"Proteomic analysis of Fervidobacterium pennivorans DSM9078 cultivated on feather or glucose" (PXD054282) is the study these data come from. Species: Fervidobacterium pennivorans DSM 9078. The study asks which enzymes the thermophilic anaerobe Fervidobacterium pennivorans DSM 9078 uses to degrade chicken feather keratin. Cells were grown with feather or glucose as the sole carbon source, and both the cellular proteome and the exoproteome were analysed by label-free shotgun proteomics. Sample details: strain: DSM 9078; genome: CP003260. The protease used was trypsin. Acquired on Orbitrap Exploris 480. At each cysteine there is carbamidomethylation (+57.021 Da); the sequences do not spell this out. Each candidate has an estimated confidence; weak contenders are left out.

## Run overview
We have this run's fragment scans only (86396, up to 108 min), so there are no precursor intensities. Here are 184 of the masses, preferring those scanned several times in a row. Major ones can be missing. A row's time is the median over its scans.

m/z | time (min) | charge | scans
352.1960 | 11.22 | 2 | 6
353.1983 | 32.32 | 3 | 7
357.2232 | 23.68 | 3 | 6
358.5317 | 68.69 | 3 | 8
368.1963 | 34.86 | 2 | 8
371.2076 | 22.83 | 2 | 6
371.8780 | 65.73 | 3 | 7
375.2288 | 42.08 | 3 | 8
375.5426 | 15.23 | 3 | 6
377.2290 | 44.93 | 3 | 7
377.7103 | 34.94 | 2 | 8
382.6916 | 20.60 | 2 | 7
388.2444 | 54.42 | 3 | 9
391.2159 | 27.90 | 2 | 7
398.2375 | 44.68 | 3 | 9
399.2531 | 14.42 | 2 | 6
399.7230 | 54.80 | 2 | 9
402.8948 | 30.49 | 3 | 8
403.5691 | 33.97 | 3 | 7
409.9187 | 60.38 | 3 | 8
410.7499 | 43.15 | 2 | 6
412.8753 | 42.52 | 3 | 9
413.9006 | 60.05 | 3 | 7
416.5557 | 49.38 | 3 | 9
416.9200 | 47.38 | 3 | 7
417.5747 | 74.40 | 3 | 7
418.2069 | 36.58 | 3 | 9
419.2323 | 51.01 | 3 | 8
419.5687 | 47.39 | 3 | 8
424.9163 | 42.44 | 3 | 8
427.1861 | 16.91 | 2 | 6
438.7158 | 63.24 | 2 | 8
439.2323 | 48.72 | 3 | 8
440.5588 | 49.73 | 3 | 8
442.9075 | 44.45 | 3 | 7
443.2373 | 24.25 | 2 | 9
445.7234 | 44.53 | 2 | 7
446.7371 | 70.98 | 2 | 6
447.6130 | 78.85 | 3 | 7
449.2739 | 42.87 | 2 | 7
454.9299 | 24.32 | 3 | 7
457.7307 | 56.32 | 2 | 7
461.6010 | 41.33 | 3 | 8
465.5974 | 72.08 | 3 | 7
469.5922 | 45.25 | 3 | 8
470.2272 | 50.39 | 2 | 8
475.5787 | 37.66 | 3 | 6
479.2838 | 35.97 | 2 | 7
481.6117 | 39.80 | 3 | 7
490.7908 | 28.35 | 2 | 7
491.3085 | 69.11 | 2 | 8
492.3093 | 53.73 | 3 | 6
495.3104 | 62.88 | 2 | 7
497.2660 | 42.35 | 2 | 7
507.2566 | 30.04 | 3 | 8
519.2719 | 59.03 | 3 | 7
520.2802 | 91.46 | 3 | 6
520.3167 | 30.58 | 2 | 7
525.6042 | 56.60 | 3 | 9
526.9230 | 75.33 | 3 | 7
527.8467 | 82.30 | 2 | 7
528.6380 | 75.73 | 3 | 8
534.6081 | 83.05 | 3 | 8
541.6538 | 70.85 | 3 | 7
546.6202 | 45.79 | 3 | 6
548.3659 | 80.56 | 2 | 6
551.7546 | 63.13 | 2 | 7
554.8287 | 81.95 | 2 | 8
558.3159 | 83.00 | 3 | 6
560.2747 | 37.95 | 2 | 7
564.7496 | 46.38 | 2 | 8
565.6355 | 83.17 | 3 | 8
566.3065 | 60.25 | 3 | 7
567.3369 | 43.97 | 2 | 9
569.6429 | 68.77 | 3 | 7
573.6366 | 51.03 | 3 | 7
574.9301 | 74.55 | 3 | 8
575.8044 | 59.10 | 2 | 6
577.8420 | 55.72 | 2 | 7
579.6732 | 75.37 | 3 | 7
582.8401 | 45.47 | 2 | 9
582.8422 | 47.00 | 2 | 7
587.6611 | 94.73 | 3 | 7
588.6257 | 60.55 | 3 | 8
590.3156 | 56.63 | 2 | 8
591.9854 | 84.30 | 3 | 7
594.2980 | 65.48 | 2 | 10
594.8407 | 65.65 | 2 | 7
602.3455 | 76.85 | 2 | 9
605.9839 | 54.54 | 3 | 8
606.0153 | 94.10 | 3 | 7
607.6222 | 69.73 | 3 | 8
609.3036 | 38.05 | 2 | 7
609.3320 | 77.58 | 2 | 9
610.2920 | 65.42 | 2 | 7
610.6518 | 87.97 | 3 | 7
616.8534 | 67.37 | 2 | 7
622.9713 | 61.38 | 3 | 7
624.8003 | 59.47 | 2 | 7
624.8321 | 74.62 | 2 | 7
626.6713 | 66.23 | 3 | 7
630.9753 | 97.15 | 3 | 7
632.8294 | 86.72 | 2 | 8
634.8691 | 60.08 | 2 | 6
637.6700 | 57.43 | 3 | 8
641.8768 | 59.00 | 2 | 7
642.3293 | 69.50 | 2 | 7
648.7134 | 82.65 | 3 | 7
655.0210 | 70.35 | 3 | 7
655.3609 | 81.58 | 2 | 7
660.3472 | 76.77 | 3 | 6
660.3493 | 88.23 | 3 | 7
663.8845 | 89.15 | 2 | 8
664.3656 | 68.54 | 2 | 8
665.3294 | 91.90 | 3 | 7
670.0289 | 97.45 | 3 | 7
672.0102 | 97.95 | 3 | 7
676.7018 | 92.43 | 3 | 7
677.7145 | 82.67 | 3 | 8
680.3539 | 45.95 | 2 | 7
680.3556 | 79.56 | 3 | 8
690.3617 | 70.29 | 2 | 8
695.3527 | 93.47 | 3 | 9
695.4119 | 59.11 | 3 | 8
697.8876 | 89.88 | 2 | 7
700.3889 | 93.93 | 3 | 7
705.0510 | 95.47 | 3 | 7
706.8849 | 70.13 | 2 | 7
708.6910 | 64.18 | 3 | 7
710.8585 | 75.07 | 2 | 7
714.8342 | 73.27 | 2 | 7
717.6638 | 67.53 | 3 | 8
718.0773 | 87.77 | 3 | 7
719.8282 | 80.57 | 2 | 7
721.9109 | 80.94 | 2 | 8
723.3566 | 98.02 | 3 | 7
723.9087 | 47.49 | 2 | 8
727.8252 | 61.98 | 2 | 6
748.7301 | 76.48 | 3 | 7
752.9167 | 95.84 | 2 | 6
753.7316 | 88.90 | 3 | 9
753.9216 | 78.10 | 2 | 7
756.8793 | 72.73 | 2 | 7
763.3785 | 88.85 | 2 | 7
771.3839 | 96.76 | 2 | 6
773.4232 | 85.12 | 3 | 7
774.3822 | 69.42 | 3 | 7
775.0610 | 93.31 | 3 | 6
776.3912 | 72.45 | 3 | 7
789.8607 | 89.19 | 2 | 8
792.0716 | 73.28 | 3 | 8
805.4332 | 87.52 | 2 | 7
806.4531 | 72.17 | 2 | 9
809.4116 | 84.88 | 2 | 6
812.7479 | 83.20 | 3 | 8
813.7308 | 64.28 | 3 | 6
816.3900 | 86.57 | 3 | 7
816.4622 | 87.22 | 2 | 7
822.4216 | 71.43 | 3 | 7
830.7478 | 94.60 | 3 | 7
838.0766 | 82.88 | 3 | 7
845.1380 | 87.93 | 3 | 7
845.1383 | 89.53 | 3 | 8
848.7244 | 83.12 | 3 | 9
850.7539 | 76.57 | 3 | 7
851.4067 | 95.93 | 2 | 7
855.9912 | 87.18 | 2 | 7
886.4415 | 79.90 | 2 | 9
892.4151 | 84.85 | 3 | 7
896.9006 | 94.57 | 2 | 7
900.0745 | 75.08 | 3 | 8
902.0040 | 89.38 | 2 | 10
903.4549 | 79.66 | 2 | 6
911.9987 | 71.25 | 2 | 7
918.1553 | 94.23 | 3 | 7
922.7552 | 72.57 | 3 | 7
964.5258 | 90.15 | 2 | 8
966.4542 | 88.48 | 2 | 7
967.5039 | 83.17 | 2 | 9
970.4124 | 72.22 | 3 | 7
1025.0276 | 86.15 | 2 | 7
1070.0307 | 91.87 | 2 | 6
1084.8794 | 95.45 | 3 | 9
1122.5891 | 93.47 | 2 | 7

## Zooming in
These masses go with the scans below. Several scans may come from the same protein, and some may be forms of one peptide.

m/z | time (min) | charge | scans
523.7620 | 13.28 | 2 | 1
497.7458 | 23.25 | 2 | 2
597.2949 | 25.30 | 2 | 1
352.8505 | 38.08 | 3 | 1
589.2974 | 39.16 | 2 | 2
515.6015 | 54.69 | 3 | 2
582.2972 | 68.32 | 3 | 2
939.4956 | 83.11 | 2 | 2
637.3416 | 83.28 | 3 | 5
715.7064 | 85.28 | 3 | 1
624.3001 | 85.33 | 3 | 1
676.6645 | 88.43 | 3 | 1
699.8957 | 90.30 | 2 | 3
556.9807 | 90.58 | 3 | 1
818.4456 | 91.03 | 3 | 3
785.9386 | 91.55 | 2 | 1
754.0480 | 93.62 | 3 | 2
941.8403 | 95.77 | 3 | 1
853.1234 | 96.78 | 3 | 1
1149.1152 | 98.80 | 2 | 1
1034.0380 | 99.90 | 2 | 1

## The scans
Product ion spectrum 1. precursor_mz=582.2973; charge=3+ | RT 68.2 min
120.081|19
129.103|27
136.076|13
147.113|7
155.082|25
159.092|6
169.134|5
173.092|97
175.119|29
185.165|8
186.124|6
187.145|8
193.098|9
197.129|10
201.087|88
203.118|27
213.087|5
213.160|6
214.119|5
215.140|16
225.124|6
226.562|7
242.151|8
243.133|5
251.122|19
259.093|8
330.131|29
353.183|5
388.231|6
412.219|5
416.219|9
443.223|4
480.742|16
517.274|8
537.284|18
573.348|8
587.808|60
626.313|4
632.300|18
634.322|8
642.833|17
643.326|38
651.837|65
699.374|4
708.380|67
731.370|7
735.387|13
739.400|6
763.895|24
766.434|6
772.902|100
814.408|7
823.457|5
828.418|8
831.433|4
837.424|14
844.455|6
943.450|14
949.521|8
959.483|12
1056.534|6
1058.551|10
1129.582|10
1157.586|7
Annotation: 173.092 -> a2, 175.119 -> y1, 187.145 -> TI-CO internal, 197.129 -> TI-H2O internal, 201.087 -> b2, 215.140 -> TI internal, 225.124 -> EL-H2O internal, 242.151 -> LQ internal, 243.133 -> EL internal, 259.093 -> EE internal, 330.131 -> b3, 416.219 -> y6++, 480.742 -> y7++, 537.284 -> y8++, 573.348 -> y4, 587.808 -> y9++, 642.833 -> y10-H2O++, 643.326 -> y10-NH3++, 651.837 -> y10++, 699.374 -> y11-H2O++, 708.380 -> y11++, 763.895 -> y12-H2O++, 772.902 -> y12++, 814.408 -> y6-NH3, 828.418 -> y13-H2O++, 831.433 -> y6, 837.424 -> y13++, 943.450 -> y7-NH3, 1056.534 -> y8-NH3, 1157.586 -> y9-NH3
Peptide call: AEELQTIEEELRER
ID confidence: secure
Source protein: Uncharacterized protein (Ferpe_1377, H9UD60)

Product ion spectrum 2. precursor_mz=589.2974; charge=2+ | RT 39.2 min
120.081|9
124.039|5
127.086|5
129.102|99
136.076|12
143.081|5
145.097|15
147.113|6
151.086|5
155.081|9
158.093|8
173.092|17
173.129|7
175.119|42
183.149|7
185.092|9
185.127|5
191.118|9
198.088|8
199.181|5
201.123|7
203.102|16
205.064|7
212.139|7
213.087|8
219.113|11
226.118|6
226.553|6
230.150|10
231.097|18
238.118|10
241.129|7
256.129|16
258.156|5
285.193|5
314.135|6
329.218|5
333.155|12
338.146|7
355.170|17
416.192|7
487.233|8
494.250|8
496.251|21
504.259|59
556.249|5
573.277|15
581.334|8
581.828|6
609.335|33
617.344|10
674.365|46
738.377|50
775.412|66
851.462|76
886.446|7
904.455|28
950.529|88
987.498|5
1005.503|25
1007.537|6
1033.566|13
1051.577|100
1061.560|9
Annotation: 145.097 -> a2, 155.081 -> b2-H2O, 158.093 -> y1-NH3, 173.092 -> b2, 175.119 -> y1, 256.129 -> b3-H2O, 487.233 -> y4-NH3, 494.250 -> y9-H2O++, 504.259 -> y4, 617.344 -> y5, 674.365 -> y6, 775.412 -> y7, 886.446 -> y8-H2O, 904.455 -> y8, 987.498 -> y9-H2O, 1005.503 -> y9
Peptide call: ATTETGLPTMR
ID confidence: secure
Source protein: Uncharacterized protein (Ferpe_1377, H9UD60)

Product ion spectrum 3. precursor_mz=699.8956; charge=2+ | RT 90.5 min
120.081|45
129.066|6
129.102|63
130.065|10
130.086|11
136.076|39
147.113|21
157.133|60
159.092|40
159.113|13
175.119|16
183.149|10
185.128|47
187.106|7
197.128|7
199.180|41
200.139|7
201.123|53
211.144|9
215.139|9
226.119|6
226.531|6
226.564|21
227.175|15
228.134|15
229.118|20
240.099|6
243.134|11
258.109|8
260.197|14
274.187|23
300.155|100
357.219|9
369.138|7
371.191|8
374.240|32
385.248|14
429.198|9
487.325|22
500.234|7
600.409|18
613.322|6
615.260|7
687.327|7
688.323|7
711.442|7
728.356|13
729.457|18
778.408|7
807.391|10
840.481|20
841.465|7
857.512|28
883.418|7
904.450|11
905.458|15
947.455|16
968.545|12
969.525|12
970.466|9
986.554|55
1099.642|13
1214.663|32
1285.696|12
Annotation: 129.102 -> y1-H2O, 130.086 -> y1-NH3, 147.113 -> y1, 157.133 -> a2, 185.128 -> b2, 199.180 -> LL-CO internal, 200.139 -> LN-CO internal, 201.123 -> DI-CO internal, 215.139 -> IE-CO internal, 227.175 -> LL internal, 228.134 -> LN internal, 229.118 -> DI internal, 240.099 -> EQ-H2O internal, 243.134 -> IE internal, 258.109 -> EQ internal, 260.197 -> y2, 300.155 -> b3, 371.191 -> IEQ internal, 374.240 -> y3, 429.198 -> ADIE internal, 487.325 -> y4, 500.234 -> IEQE internal, 600.409 -> y5, 711.442 -> y6-H2O, 729.457 -> y6, 840.481 -> y7-NH3, 857.512 -> y7, 968.545 -> y8-H2O, 969.525 -> y8-NH3, 986.554 -> y8, 1099.642 -> y9, 1214.663 -> y10, 1285.696 -> y11
Peptide call: LADIEQELLNLK
ID confidence: secure
Source protein: Uncharacterized protein (Ferpe_1377, H9UD60)

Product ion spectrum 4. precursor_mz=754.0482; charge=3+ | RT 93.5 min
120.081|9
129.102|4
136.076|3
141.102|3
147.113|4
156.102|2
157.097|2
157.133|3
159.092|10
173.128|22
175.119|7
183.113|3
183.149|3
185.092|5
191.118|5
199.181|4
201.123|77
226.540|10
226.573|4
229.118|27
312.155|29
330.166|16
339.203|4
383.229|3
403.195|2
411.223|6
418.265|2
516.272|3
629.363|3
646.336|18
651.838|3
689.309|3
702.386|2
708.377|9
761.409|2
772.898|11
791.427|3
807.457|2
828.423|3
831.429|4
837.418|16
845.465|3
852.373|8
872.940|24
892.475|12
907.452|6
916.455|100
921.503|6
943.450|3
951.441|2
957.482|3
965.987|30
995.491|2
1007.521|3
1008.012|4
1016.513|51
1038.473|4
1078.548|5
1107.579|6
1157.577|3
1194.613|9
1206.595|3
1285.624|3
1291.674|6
Compared with scan 1, the neutral mass is about 515.25 Da heavier. The peaks in common include scan 1's y1, y6, y10++, y11++, y12++ and y13++.
Annotation: 175.119 -> y1, 201.123 -> a2, 229.118 -> b2, 312.155 -> b3-H2O, 330.166 -> b3, 411.223 -> b4-H2O, 651.838 -> y10++, 702.386 -> y5, 708.377 -> y11++, 772.898 -> y12++, 828.423 -> y13-H2O++, 831.429 -> y6, 837.418 -> y13++, 872.940 -> y14++, 907.452 -> y15-H2O++, 916.455 -> y15++, 943.450 -> y7-NH3, 957.482 -> y16-NH3++, 965.987 -> y16++, 1016.513 -> y17++, 1157.577 -> y9-NH3, 1285.624 -> y10-NH3
Peptide call: DITVSAEELQTIEEELRER
ID confidence: secure
Source protein: Uncharacterized protein (Ferpe_1377, H9UD60)

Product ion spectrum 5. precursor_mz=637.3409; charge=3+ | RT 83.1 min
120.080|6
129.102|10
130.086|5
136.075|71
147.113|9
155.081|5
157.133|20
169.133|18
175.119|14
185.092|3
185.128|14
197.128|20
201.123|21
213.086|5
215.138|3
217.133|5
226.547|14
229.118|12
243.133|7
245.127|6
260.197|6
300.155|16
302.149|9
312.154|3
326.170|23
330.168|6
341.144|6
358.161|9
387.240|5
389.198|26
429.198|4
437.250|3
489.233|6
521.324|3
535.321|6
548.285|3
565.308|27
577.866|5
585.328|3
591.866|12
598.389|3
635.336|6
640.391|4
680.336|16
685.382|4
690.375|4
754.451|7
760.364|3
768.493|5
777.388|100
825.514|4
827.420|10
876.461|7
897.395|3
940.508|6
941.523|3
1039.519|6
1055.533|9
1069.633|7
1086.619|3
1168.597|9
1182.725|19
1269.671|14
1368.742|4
Annotation: 129.102 -> y1-H2O, 130.086 -> y1-NH3, 147.113 -> y1, 157.133 -> a2, 185.128 -> b2, 260.197 -> y2, 300.155 -> b3, 635.336 -> y11++, 760.364 -> b14-H2O++, 827.420 -> y7, 940.508 -> y8, 1055.533 -> y9, 1269.671 -> y11, 1368.742 -> y12
Peptide call: IADIEVTLDIHDSDILK
ID confidence: secure
Source protein: Uncharacterized protein (Ferpe_1377, H9UD60)

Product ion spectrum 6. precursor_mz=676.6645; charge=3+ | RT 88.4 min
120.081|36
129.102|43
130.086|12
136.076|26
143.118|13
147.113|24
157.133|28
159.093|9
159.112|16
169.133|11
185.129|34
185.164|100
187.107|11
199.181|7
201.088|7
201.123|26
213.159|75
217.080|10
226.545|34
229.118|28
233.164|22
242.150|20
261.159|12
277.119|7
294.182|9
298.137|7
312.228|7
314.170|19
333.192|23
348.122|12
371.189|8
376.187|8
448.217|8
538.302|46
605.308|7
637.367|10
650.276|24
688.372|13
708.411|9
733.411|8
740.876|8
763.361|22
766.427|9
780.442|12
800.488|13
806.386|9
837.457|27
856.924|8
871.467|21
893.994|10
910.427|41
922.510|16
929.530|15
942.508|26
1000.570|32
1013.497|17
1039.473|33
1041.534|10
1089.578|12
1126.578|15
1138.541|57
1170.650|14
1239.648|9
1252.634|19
Annotation: 129.102 -> y1-H2O, 130.086 -> y1-NH3, 136.076 -> Y immonium, 147.113 -> y1, 159.112 -> a2, 187.107 -> b2, 298.137 -> b3-H2O, 605.308 -> y5, 733.411 -> y6, 740.876 -> y12++, 806.386 -> y13++, 856.924 -> y14++, 1089.578 -> y9, 1252.634 -> y10
Peptide call: VSETMDIYNEIKSELEK
ID confidence: probable
Source protein: Cation diffusion facilitator family transporter (Ferpe_0482, H9UAS7)
Likely also present: IVVEFLSDDWK [z=2] - 213.159 -> b2, 312.228 -> b3, 333.192 -> y2, 448.217 -> y3, 650.276 -> y5, 763.361 -> y6, 910.427 -> y7, 1039.473 -> y8, 1138.541 -> y9

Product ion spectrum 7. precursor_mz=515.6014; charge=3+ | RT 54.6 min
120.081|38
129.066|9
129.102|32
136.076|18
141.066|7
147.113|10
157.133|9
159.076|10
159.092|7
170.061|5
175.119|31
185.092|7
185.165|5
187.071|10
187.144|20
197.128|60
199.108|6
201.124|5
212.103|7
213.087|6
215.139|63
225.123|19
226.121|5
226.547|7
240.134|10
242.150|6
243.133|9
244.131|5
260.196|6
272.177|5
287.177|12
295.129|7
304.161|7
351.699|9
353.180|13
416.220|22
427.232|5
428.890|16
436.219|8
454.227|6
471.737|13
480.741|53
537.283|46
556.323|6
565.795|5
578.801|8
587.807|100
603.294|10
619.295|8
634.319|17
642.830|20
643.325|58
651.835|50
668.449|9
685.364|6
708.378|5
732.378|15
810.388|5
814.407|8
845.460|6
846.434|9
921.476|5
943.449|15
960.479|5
Against scan 1, this peptide measures about 200.09 Da lighter. Recurring here: that scan's y1, y6++, y7++, y8++, y9++, y10++ and y11++.
Annotation: 175.119 -> y1, 215.139 -> a2, 225.123 -> b2-H2O, 242.150 -> LQ internal, 243.133 -> b2, 287.177 -> y4++, 304.161 -> y2, 351.699 -> y5++, 353.180 -> b3-H2O, 416.220 -> y6++, 454.227 -> b4-H2O, 471.737 -> y7-H2O++, 480.741 -> y7++, 537.283 -> y8++, 556.323 -> y4-NH3, 578.801 -> y9-H2O++, 587.807 -> y9++, 642.830 -> y10-H2O++, 643.325 -> y10-NH3++, 651.835 -> y10++, 685.364 -> y5-NH3, 708.378 -> y11++, 814.407 -> y6-NH3, 943.449 -> y7-NH3, 960.479 -> y7
Peptide call: ELQTIEEELRER
ID confidence: secure
Source protein: Uncharacterized protein (Ferpe_1377, H9UD60)

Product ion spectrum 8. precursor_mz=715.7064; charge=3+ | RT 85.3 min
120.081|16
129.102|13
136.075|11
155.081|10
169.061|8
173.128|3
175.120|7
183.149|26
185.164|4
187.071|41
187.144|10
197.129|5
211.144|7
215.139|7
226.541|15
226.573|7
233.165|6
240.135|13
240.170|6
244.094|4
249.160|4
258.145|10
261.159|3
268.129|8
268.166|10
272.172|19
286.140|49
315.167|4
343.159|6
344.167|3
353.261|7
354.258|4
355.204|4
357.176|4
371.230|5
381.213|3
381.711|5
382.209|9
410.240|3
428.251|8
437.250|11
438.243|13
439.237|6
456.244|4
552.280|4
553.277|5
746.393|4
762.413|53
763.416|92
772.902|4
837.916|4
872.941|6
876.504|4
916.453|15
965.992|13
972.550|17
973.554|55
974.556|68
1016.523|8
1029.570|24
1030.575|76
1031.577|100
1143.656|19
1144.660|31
Compared with scan 4, this peptide measures about 115.03 Da lighter. The peaks in common include scan 4's y1, y12++, y14++, y15++, y16++ and y17++. Moved by the same mass: that scan's b3 to 215.139 (b2 here).
Annotation: 175.120 -> y1, 187.144 -> a2, 197.129 -> b2-H2O, 215.139 -> b2, 772.902 -> y12++, 872.941 -> y14++, 916.453 -> y15++, 965.992 -> y16++, 1016.523 -> y17++
Peptide call: ITVSAEELQTIEEELRER
ID confidence: probable
Source protein: Uncharacterized protein (Ferpe_1377, H9UD60)

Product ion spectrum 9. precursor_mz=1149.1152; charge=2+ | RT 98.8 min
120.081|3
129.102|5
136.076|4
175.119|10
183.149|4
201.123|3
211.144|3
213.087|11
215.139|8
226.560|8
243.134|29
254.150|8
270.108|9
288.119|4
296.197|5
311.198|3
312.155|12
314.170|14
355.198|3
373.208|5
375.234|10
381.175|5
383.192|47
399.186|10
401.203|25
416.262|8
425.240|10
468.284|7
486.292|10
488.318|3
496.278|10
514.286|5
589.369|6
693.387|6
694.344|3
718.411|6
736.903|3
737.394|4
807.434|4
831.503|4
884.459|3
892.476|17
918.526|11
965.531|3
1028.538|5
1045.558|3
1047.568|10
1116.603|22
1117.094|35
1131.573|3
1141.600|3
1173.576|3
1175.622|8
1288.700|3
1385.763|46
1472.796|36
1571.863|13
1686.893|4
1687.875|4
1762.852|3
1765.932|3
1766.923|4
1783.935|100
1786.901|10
Annotation: 175.119 -> y1, 183.149 -> IP-CO internal, 201.123 -> SI internal, 211.144 -> IP internal, 213.087 -> PD internal, 215.139 -> a2, 243.134 -> b2, 270.108 -> EAS-H2O internal, 288.119 -> EAS internal, 312.155 -> PDV internal, 314.170 -> b3, 373.208 -> a4, 375.234 -> y3, 383.192 -> b4-H2O, 399.186 -> PDVS internal, 401.203 -> b4, 425.240 -> IPDV internal, 486.292 -> a5, 488.318 -> y4, 496.278 -> b5-H2O, 514.286 -> b5, 589.369 -> y5, 693.387 -> y12++, 718.411 -> y6, 736.903 -> y13++, 892.476 -> y16++, 918.526 -> y8, 1047.568 -> y9, 1175.622 -> y10, 1288.700 -> y11, 1385.763 -> y12, 1472.796 -> y13, 1571.863 -> y14, 1686.893 -> y15, 1765.932 -> y16-H2O, 1766.923 -> y16-NH3, 1783.935 -> y16
Peptide call: IEASIPDVSPLQESIETISLR
ID confidence: secure
Source protein: Uncharacterized protein (Ferpe_1377, H9UD60)

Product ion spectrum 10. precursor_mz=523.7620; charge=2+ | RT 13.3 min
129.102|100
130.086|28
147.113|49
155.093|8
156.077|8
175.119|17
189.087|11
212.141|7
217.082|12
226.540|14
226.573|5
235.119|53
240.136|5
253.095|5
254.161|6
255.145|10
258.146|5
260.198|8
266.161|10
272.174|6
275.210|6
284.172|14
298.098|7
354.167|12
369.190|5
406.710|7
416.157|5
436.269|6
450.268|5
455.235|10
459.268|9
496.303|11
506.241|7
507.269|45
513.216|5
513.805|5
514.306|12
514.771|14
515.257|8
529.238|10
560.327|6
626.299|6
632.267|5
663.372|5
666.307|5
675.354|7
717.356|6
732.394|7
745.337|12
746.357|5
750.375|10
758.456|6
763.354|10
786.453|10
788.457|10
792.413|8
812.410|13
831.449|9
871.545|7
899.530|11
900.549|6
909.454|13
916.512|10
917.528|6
Annotation: 129.102 -> y1-H2O, 130.086 -> y1-NH3, 147.113 -> y1, 235.119 -> b2, 266.161 -> y2-H2O, 284.172 -> y2, 354.167 -> b3-H2O, 406.710 -> y6++, 416.157 -> HDY internal, 455.235 -> y7++, 515.257 -> prec-NH3++, 560.327 -> y4, 626.299 -> PHDYI internal, 632.267 -> b5-H2O, 675.354 -> y5, 745.337 -> b6-H2O, 763.354 -> b6, 812.410 -> y6, 909.454 -> y7
Peptide call: HPHDYIHK
ID confidence: secure
Source protein: Cation diffusion facilitator family transporter (Ferpe_0482, H9UAS7)

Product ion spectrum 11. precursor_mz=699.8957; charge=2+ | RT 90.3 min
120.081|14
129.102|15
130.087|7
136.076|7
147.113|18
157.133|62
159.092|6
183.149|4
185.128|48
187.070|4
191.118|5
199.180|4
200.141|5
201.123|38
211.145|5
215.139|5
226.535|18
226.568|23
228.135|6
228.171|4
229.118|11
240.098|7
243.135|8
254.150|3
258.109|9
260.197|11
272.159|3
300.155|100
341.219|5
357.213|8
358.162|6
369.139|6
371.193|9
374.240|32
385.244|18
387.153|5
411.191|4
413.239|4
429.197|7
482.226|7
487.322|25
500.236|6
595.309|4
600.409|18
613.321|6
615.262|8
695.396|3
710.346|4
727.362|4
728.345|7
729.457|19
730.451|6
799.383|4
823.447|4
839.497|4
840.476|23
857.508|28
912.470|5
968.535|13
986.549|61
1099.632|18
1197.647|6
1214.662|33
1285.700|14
Same precursor as scan 3 and at about the same time. Shared peaks include that scan's y4, y5, y6, y7, y8, y9, y10 and y11.
Annotation: 129.102 -> y1-H2O, 130.087 -> y1-NH3, 147.113 -> y1, 157.133 -> a2, 185.128 -> b2, 187.070 -> AD internal, 200.141 -> LN-CO internal, 201.123 -> DI-CO internal, 215.139 -> IE-CO internal, 228.135 -> LN internal, 229.118 -> DI internal, 240.098 -> EQ-H2O internal, 243.135 -> IE internal, 258.109 -> EQ internal, 260.197 -> y2, 272.159 -> a3, 300.155 -> b3, 341.219 -> LLN internal, 357.213 -> y3-NH3, 358.162 -> DIE internal, 369.139 -> EQE-H2O internal, 371.193 -> IEQ internal, 374.240 -> y3, 385.244 -> a4, 387.153 -> EQE internal, 413.239 -> b4, 429.197 -> ADIE internal, 487.322 -> y4, 500.236 -> IEQE internal, 600.409 -> y5, 729.457 -> y6, 799.383 -> b7, 839.497 -> y7-H2O, 840.476 -> y7-NH3, 857.508 -> y7, 912.470 -> b8, 968.535 -> y8-H2O, 986.549 -> y8, 1099.632 -> y9, 1214.662 -> y10, 1285.700 -> y11
Peptide call: LADIEQELLNLK
ID confidence: secure
Source protein: Uncharacterized protein (Ferpe_1377, H9UD60)

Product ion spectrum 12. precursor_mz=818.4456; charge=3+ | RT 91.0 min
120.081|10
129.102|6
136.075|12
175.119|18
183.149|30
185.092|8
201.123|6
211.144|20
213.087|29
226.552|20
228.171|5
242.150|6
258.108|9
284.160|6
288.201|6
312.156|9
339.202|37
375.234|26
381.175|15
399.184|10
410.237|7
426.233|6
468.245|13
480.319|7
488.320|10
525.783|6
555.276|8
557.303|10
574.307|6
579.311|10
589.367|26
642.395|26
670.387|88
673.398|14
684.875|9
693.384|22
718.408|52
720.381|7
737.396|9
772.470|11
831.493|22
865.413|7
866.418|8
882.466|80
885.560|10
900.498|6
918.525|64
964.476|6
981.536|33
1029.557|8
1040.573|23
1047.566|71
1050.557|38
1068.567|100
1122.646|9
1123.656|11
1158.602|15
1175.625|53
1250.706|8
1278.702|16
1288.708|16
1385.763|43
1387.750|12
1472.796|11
Against scan 9, this peptide measures about 156.10 Da heavier. Recurring here: scan 9's y6, y8, y9, y10, y11, y12, y12++ and y13. Shifted by that mass: that scan's b4 to 557.303 (b5 here), b5 to 670.387 (b6 here).
Annotation: 175.119 -> y1, 183.149 -> IP-CO internal, 185.092 -> SP internal, 201.123 -> SI internal, 211.144 -> IP internal, 213.087 -> PD internal, 242.150 -> LQ internal, 258.108 -> QE internal, 284.160 -> VSP internal, 288.201 -> y2, 312.156 -> PDV internal, 339.202 -> PLQ internal, 375.234 -> y3, 399.184 -> PDVS internal, 426.233 -> SPLQ internal, 468.245 -> PLQE internal, 488.320 -> y4, 525.783 -> b10-H2O++, 555.276 -> PLQES internal, 557.303 -> b5, 574.307 -> b11-H2O++, 579.311 -> y10-H2O++, 589.367 -> y5, 642.395 -> a6, 670.387 -> b6, 684.875 -> y12-NH3++, 693.384 -> y12++, 718.408 -> y6, 831.493 -> y7, 882.466 -> b8, 918.525 -> y8, 981.536 -> b9, 1029.557 -> y9-H2O, 1040.573 -> a10, 1047.566 -> y9, 1050.557 -> b10-H2O, 1068.567 -> b10, 1158.602 -> y10-NH3, 1175.625 -> y10, 1250.706 -> a12, 1278.702 -> b12, 1288.708 -> y11, 1385.763 -> y12, 1472.796 -> y13
Peptide call: RIEASIPDVSPLQESIETISLR
ID confidence: secure
Source protein: Uncharacterized protein (Ferpe_1377, H9UD60)

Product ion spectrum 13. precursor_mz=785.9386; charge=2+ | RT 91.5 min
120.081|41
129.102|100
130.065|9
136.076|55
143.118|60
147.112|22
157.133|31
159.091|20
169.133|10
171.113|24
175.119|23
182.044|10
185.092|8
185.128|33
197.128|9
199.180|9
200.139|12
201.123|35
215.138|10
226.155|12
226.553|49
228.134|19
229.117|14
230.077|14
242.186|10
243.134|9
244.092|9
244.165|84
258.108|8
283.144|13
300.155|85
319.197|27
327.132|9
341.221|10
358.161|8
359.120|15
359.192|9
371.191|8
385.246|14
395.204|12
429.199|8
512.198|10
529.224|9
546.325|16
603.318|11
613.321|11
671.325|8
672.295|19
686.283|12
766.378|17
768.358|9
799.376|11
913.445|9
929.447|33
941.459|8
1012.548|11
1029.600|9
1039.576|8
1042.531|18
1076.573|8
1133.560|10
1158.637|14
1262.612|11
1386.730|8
Compared with scan 11, this peptide measures about 172.09 Da heavier. Recurring here: scan 11's b2, b3 and b7. Shifted by that mass: scan 11's y1 to 319.197 (y3 here), y3 to 546.325 (y5 here), y7 to 1029.600 (y9 here), y8 to 1158.637 (y10 here).
Annotation: 157.133 -> a2, 185.128 -> b2, 300.155 -> b3, 319.197 -> y3, 546.325 -> y5, 799.376 -> b7, 1029.600 -> y9, 1158.637 -> y10
Peptide call: LADIEQELLNLKAT
ID confidence: secure
Source protein: Uncharacterized protein (Ferpe_1377, H9UD60)

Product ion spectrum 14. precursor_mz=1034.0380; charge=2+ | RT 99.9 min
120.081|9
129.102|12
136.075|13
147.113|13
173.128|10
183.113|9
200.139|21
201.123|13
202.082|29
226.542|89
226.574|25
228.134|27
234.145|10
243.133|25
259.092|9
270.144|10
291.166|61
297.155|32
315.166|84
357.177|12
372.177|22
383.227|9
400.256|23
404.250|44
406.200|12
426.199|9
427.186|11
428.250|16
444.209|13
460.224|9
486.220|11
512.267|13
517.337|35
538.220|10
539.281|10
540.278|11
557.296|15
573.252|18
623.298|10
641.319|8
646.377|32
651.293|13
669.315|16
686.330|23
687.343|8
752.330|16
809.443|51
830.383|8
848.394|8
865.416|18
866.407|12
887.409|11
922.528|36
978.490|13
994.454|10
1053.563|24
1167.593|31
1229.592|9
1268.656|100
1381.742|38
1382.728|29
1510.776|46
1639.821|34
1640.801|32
Annotation: 129.102 -> y1-H2O, 136.075 -> Y immonium, 147.113 -> y1, 173.128 -> a2, 183.113 -> b2-H2O, 200.139 -> NL-CO internal, 201.123 -> b2, 202.082 -> SN internal, 228.134 -> NL internal, 234.145 -> y2, 243.133 -> LE internal, 259.092 -> EE internal, 291.166 -> y3, 297.155 -> b3-H2O, 315.166 -> b3, 357.177 -> NLE internal, 372.177 -> LEE internal, 400.256 -> a4, 404.250 -> y4, 428.250 -> b4, 444.209 -> SNLE internal, 460.224 -> ITNM internal, 486.220 -> NLEE internal, 517.337 -> y5, 539.281 -> b5-H2O, 557.296 -> b5, 646.377 -> y6, 669.315 -> b6-NH3, 686.330 -> b6, 809.443 -> y7, 922.528 -> y8, 1053.563 -> y9, 1268.656 -> y11, 1381.742 -> y12, 1510.776 -> y13, 1639.821 -> y14
Peptide call: LSNLEEITNMLYELIGSK
ID confidence: secure
Source protein: Uncharacterized protein (Ferpe_1377, H9UD60)

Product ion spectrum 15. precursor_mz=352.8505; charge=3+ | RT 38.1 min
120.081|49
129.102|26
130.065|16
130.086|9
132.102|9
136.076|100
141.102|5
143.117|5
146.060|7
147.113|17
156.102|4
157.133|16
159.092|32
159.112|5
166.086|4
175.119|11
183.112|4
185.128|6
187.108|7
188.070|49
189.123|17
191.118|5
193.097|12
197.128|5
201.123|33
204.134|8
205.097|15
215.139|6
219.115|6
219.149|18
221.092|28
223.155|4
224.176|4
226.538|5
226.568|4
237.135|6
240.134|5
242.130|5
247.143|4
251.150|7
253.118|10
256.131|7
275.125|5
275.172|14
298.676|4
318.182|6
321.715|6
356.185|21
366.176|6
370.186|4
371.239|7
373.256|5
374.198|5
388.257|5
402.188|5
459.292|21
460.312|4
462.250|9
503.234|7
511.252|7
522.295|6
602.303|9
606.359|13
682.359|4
Annotation: 159.092 -> W immonium, 201.123 -> a2, 205.097 -> y1, 318.182 -> y2, 366.176 -> b3, 370.186 -> b6++, 503.234 -> b4, 602.303 -> b5
Peptide call: DIHHVHIW
ID confidence: favoured
Source protein: Cation diffusion facilitator family transporter (Ferpe_0482, H9UAS7), if the peptide is right

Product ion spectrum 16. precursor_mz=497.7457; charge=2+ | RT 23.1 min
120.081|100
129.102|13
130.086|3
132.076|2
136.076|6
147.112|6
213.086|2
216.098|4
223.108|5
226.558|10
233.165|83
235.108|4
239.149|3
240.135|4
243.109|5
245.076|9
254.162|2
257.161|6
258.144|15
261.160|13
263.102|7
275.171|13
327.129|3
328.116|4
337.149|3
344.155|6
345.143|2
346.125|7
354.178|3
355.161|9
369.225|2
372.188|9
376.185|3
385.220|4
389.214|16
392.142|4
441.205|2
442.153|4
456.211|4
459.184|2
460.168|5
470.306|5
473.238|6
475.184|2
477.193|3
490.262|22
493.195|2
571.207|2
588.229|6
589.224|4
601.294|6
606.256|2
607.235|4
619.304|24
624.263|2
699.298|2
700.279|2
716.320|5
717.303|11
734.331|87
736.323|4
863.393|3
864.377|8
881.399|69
Annotation: 120.081 -> F immonium, 129.102 -> y1-H2O, 130.086 -> y1-NH3, 147.112 -> y1, 216.098 -> TN internal, 233.165 -> a2, 235.108 -> FD-CO internal, 243.109 -> NQ internal, 245.076 -> DE internal, 257.161 -> y2-H2O, 258.144 -> y2-NH3, 261.160 -> b2, 263.102 -> FD internal, 275.171 -> y2, 327.129 -> ETN-H2O internal, 328.116 -> DET-H2O internal, 344.155 -> TNQ internal, 345.143 -> ETN internal, 346.125 -> DET internal, 372.188 -> y3-NH3, 376.185 -> b3, 389.214 -> y3, 392.142 -> FDE internal, 441.205 -> y7++, 460.168 -> DETN internal, 473.238 -> y4-NH3, 490.262 -> y4, 493.195 -> FDET internal, 601.294 -> y5-H2O, 619.304 -> y5, 716.320 -> y6-H2O, 717.303 -> y6-NH3, 734.331 -> y6, 863.393 -> y7-H2O, 864.377 -> y7-NH3, 881.399 -> y7
Peptide call: IFDETNQK
ID confidence: secure
Source protein: Uncharacterized protein (Ferpe_1377, H9UD60)

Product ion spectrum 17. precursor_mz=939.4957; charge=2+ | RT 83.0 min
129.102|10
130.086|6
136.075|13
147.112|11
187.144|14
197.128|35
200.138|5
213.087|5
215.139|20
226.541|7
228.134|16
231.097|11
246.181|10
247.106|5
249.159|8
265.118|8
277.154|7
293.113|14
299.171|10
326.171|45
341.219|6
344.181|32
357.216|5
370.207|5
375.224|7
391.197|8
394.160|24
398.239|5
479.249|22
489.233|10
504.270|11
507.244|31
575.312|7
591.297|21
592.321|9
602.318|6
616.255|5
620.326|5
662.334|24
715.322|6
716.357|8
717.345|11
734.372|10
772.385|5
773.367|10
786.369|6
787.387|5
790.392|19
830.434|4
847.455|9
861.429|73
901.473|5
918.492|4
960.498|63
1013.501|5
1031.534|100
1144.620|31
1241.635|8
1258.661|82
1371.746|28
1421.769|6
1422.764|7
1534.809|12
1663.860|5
Annotation: 129.102 -> y1-H2O, 130.086 -> y1-NH3, 136.075 -> Y immonium, 147.112 -> y1, 187.144 -> a2, 197.128 -> b2-H2O, 200.138 -> IN-CO internal, 213.087 -> TE-H2O internal, 215.139 -> b2, 228.134 -> IN internal, 231.097 -> TE internal, 246.181 -> y2, 249.159 -> YI-CO internal, 265.118 -> EY-CO internal, 277.154 -> YI internal, 293.113 -> EY internal, 299.171 -> NLA internal, 326.171 -> b3-H2O, 341.219 -> INL internal, 344.181 -> b3, 357.216 -> y3-H2O, 370.207 -> AVAQ internal, 375.224 -> y3, 391.197 -> YIN internal, 394.160 -> TEY internal, 398.239 -> NLAV internal, 479.249 -> a4, 489.233 -> b4-H2O, 504.270 -> y4, 507.244 -> b4, 591.297 -> y5, 602.318 -> b5-H2O, 620.326 -> b5, 662.334 -> y6, 716.357 -> b6-H2O, 717.345 -> b6-NH3, 734.372 -> b6, 772.385 -> y7-H2O, 773.367 -> y7-NH3, 790.392 -> y7, 830.434 -> b7-NH3, 847.455 -> b7, 861.429 -> y8, 901.473 -> b8-NH3, 918.492 -> b8, 960.498 -> y9, 1031.534 -> y10, 1144.620 -> y11, 1241.635 -> y12-NH3, 1258.661 -> y12, 1371.746 -> y13, 1534.809 -> y14, 1663.860 -> y15
Peptide call: LTEYINLAVAQASEEVK
ID confidence: secure
Source protein: Uncharacterized protein (Ferpe_1377, H9UD60)

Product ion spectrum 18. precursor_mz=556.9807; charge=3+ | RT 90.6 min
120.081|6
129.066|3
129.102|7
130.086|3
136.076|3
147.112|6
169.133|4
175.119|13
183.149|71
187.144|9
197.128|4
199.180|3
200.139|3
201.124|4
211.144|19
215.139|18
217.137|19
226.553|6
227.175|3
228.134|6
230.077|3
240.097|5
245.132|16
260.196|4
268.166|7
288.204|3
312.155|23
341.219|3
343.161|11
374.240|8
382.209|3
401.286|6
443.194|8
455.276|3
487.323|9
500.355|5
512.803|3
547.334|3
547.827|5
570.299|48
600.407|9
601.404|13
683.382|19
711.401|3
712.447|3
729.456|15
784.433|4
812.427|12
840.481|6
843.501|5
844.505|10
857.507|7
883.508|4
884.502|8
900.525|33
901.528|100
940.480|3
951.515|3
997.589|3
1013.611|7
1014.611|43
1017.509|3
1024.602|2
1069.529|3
Against scan 11, the neutral mass is about 270.14 Da heavier. Recurring here: scan 11's y1, y2, y3, y4, y5, y6 and y7. Shifted by that mass: that scan's b2 to 455.276 (b4 here), b3 to 570.299 (b5 here), b4 to 683.382 (b6 here), b7 to 1069.529 (b9 here).
Annotation: 129.102 -> y1-H2O, 130.086 -> y1-NH3, 147.112 -> y1, 260.196 -> y2, 341.219 -> LLN internal, 374.240 -> y3, 455.276 -> b4, 487.323 -> y4, 570.299 -> b5, 600.407 -> y5, 683.382 -> b6, 729.456 -> y6, 784.433 -> a7, 812.427 -> b7, 840.481 -> y7-NH3, 857.507 -> y7, 940.480 -> b8, 1069.529 -> b9
Peptide call: NRLADIEQELLNLK
ID confidence: secure
Source protein: Uncharacterized protein (Ferpe_1377, H9UD60)

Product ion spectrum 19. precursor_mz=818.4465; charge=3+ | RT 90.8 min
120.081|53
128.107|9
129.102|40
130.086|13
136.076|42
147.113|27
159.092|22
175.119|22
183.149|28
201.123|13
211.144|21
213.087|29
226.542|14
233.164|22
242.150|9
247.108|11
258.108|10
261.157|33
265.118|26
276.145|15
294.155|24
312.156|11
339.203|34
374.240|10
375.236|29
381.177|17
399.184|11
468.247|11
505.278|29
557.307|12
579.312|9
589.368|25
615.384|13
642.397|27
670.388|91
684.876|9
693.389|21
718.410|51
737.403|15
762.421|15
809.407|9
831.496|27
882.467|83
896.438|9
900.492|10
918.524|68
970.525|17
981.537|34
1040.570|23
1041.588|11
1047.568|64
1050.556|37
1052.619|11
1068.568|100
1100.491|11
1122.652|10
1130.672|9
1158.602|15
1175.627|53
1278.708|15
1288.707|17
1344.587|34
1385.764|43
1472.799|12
Same precursor as scan 12 and at about the same time. Shared peaks include scan 12's y7, y8, y9, y10, y11, y12, y12++ and y13.
Annotation: 175.119 -> y1, 183.149 -> IP-CO internal, 201.123 -> SI internal, 211.144 -> IP internal, 213.087 -> PD internal, 242.150 -> LQ internal, 258.108 -> QE internal, 312.156 -> PDV internal, 339.203 -> PLQ internal, 375.236 -> y3, 399.184 -> PDVS internal, 468.247 -> PLQE internal, 557.307 -> b5, 579.312 -> y10-H2O++, 589.368 -> y5, 642.397 -> a6, 670.388 -> b6, 684.876 -> y12-NH3++, 693.389 -> y12++, 718.410 -> y6, 831.496 -> y7, 882.467 -> b8, 918.524 -> y8, 981.537 -> b9, 1040.570 -> a10, 1047.568 -> y9, 1050.556 -> b10-H2O, 1068.568 -> b10, 1158.602 -> y10-NH3, 1175.627 -> y10, 1278.708 -> b12, 1288.707 -> y11, 1385.764 -> y12, 1472.799 -> y13
Peptide call: RIEASIPDVSPLQESIETISLR
ID confidence: secure
Source protein: Uncharacterized protein (Ferpe_1377, H9UD60)

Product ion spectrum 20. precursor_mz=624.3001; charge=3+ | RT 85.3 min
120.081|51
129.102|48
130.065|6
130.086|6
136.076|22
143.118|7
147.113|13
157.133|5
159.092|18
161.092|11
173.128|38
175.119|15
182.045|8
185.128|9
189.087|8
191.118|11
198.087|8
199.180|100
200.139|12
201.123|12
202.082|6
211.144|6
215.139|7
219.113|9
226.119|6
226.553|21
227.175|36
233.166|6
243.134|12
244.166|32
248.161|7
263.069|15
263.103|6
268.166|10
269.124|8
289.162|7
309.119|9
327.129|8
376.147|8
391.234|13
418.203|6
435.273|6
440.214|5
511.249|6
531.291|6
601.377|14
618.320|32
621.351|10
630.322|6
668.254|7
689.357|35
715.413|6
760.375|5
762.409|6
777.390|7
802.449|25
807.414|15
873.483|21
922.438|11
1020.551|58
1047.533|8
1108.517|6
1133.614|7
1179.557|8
Annotation: 136.076 -> Y immonium, 175.119 -> y1, 263.069 -> b2, 289.162 -> y2, 418.203 -> y3, 531.291 -> y4, 618.320 -> y5, 668.254 -> b5, 689.357 -> y6, 802.449 -> y7
Peptide call: DM[Oxidation]IYELSSNLASLENR
ID confidence: secure
Source protein: Uncharacterized protein (Ferpe_1377, H9UD60)
Likely also present: LIFASNPLFPK [z=2] - 147.113 -> y1, 227.175 -> b2, 244.166 -> y2, 391.234 -> y3, 715.413 -> y6, 873.483 -> y8, 1020.551 -> y9

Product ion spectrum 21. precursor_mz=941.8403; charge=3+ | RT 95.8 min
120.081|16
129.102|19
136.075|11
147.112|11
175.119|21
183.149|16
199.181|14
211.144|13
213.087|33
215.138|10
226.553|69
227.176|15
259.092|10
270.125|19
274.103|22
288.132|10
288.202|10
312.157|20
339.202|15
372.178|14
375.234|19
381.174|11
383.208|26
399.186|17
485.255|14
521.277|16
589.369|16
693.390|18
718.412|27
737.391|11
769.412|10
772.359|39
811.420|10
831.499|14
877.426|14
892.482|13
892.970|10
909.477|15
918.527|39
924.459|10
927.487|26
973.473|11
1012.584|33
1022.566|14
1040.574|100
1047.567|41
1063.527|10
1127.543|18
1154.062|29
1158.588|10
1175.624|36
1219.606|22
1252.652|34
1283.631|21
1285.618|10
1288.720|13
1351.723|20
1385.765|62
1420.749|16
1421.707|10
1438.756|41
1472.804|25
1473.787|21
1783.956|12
Relative to scan 19, this peptide measures about 370.18 Da heavier. Shared peaks include that scan's y7, y8, y9, y10, y11, y12, y12++ and y13. Moved by the same mass: scan 19's b5 to 927.487 (b8 here), b6 to 1040.574 (b9 here), b8 to 1252.652 (b11 here), b9 to 1351.723 (b12 here), b10 to 1438.756 (b13 here).
Annotation: 175.119 -> y1, 183.149 -> IP-CO internal, 211.144 -> IP internal, 213.087 -> PD internal, 215.138 -> a2, 288.202 -> y2, 312.157 -> PDV internal, 339.202 -> PLQ internal, 375.234 -> y3, 399.186 -> PDVS internal, 589.369 -> y5, 693.390 -> y12++, 718.412 -> y6, 769.412 -> b6, 831.499 -> y7, 892.482 -> y16++, 909.477 -> b8-H2O, 918.527 -> y8, 927.487 -> b8, 1012.584 -> a9, 1022.566 -> b9-H2O, 1040.574 -> b9, 1047.567 -> y9, 1158.588 -> y10-NH3, 1175.624 -> y10, 1252.652 -> b11, 1288.720 -> y11, 1351.723 -> b12, 1385.765 -> y12, 1420.749 -> b13-H2O, 1421.707 -> b13-NH3, 1438.756 -> b13, 1472.804 -> y13, 1783.956 -> y16
Peptide call: EIQRIEASIPDVSPLQESIETISLR
ID confidence: secure
Source protein: Uncharacterized protein (Ferpe_1377, H9UD60)

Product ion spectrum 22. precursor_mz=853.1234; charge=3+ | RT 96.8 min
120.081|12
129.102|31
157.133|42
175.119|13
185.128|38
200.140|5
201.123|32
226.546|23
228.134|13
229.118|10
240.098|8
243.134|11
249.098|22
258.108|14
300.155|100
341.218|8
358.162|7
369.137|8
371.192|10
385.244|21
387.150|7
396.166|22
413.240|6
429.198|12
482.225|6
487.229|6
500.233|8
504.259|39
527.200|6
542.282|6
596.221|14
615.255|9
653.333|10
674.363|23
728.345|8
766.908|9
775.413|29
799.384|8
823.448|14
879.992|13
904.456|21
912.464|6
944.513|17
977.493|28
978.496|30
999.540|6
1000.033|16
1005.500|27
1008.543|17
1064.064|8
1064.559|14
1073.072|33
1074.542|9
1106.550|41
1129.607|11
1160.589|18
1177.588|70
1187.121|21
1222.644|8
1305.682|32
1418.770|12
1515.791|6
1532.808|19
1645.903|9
Compared with scan 13, this peptide measures about 986.49 Da heavier. Recurring here: scan 13's b2, b3 and b7. Moved by the same mass: that scan's y3 to 1305.682 (y12 here), y5 to 1532.808 (y14 here).
Annotation: 157.133 -> a2, 175.119 -> y1, 185.128 -> b2, 200.140 -> KA internal, 201.123 -> DI-CO internal, 228.134 -> LN internal, 229.118 -> DI internal, 240.098 -> EQ-H2O internal, 243.134 -> IE internal, 258.108 -> EQ internal, 300.155 -> b3, 341.218 -> LLN internal, 358.162 -> DIE internal, 369.137 -> EQE-H2O internal, 371.192 -> IEQ internal, 385.244 -> a4, 387.150 -> EQE internal, 413.240 -> b4, 429.198 -> ADIE internal, 487.229 -> y4-NH3, 500.233 -> IEQE internal, 504.259 -> y4, 542.282 -> b5, 674.363 -> y6, 766.908 -> y14++, 775.413 -> y7, 799.384 -> b7, 823.448 -> y15++, 879.992 -> y16++, 904.456 -> y8, 912.464 -> b8, 944.513 -> y17++, 999.540 -> y18-H2O++, 1000.033 -> y18-NH3++, 1005.500 -> y9, 1008.543 -> y18++, 1064.064 -> y19-H2O++, 1064.559 -> y19-NH3++, 1073.072 -> y19++, 1106.550 -> y10, 1129.607 -> y20++, 1177.588 -> y11, 1187.121 -> y21++, 1222.644 -> y22++, 1305.682 -> y12, 1418.770 -> y13, 1515.791 -> y14-NH3, 1532.808 -> y14, 1645.903 -> y15
Peptide call: LADIEQELLNLKATTETGLPTMR
ID confidence: secure
Source protein: Uncharacterized protein (Ferpe_1377, H9UD60)

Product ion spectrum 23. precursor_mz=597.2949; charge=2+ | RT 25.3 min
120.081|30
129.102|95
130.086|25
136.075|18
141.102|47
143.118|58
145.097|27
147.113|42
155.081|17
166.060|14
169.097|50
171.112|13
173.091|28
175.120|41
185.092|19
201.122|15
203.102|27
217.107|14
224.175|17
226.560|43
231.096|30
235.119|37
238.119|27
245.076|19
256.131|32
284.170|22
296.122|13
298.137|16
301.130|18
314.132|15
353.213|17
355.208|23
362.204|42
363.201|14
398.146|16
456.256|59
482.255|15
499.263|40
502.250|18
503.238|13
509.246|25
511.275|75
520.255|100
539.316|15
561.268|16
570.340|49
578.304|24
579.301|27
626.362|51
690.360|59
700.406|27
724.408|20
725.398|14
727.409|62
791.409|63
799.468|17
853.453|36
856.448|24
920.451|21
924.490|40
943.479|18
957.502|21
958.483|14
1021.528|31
Compared with scan 2, this peptide measures about 15.99 Da heavier. Shared peaks include that scan's b2 and y1. Shifted by that mass: scan 2's y4 to 520.255, y6 to 690.360, y7 to 791.409, y8 to 920.451.
Annotation: 145.097 -> a2, 155.081 -> b2-H2O, 173.091 -> b2, 175.120 -> y1, 256.131 -> b3-H2O, 456.256 -> y4-CH4SO, 520.255 -> y4, 626.362 -> y6-CH4SO, 690.360 -> y6, 727.409 -> y7-CH4SO, 791.409 -> y7, 856.448 -> y8-CH4SO, 920.451 -> y8, 957.502 -> y9-CH4SO
Peptide call: ATTETGLPTM[Oxidation]R
ID confidence: secure
Source protein: Uncharacterized protein (Ferpe_1377, H9UD60)

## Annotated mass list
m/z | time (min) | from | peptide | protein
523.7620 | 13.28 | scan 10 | HPHDYIHK | Cation diffusion facilitator family transporter (H9UAS7)
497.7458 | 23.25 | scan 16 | IFDETNQK | Uncharacterized protein (H9UD60)
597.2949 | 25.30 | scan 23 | ATTETGLPTM[Oxidation]R | Uncharacterized protein (H9UD60)
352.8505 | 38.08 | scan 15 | DIHHVHIW (uncertain) | Cation diffusion facilitator family transporter (H9UAS7), if the peptide is right
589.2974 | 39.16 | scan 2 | ATTETGLPTMR | Uncharacterized protein (H9UD60)
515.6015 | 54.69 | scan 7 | ELQTIEEELRER | Uncharacterized protein (H9UD60)
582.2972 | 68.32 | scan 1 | AEELQTIEEELRER | Uncharacterized protein (H9UD60)
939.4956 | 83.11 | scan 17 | LTEYINLAVAQASEEVK | Uncharacterized protein (H9UD60)
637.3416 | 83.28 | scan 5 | IADIEVTLDIHDSDILK | Uncharacterized protein (H9UD60)
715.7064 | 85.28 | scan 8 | ITVSAEELQTIEEELRER | Uncharacterized protein (H9UD60)
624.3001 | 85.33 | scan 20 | DM[Oxidation]IYELSSNLASLENR | Uncharacterized protein (H9UD60)
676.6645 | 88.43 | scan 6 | VSETMDIYNEIKSELEK | Cation diffusion facilitator family transporter (H9UAS7)
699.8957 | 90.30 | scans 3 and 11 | LADIEQELLNLK | Uncharacterized protein (H9UD60)
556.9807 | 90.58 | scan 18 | NRLADIEQELLNLK | Uncharacterized protein (H9UD60)
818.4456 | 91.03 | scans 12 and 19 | RIEASIPDVSPLQESIETISLR | Uncharacterized protein (H9UD60)
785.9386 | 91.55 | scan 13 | LADIEQELLNLKAT | Uncharacterized protein (H9UD60)
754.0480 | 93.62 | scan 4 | DITVSAEELQTIEEELRER | Uncharacterized protein (H9UD60)
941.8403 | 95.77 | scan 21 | EIQRIEASIPDVSPLQESIETISLR | Uncharacterized protein (H9UD60)
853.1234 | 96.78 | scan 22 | LADIEQELLNLKATTETGLPTMR | Uncharacterized protein (H9UD60)
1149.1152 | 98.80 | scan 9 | IEASIPDVSPLQESIETISLR | Uncharacterized protein (H9UD60)
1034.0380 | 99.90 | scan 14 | LSNLEEITNMLYELIGSK | Uncharacterized protein (H9UD60)

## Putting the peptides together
- Scans 1, 2, 3, 4, 5, 7, 8, 9, 11, 12, 13, 14, 16, 17, 18, 19, 20, 21, 22 and 23: 17 peptides of Uncharacterized protein (Ferpe_1377, H9UD60). These scans cover residues 46-82, 97-154, 157-181 and 192-216 of its 358 residues.
- Scans 6 and 10: 2 peptides of Cation diffusion facilitator family transporter (Ferpe_0482, H9UAS7). These scans cover residues 32-39 and 296-312 of its 336 residues. Scan 15 may belong here too.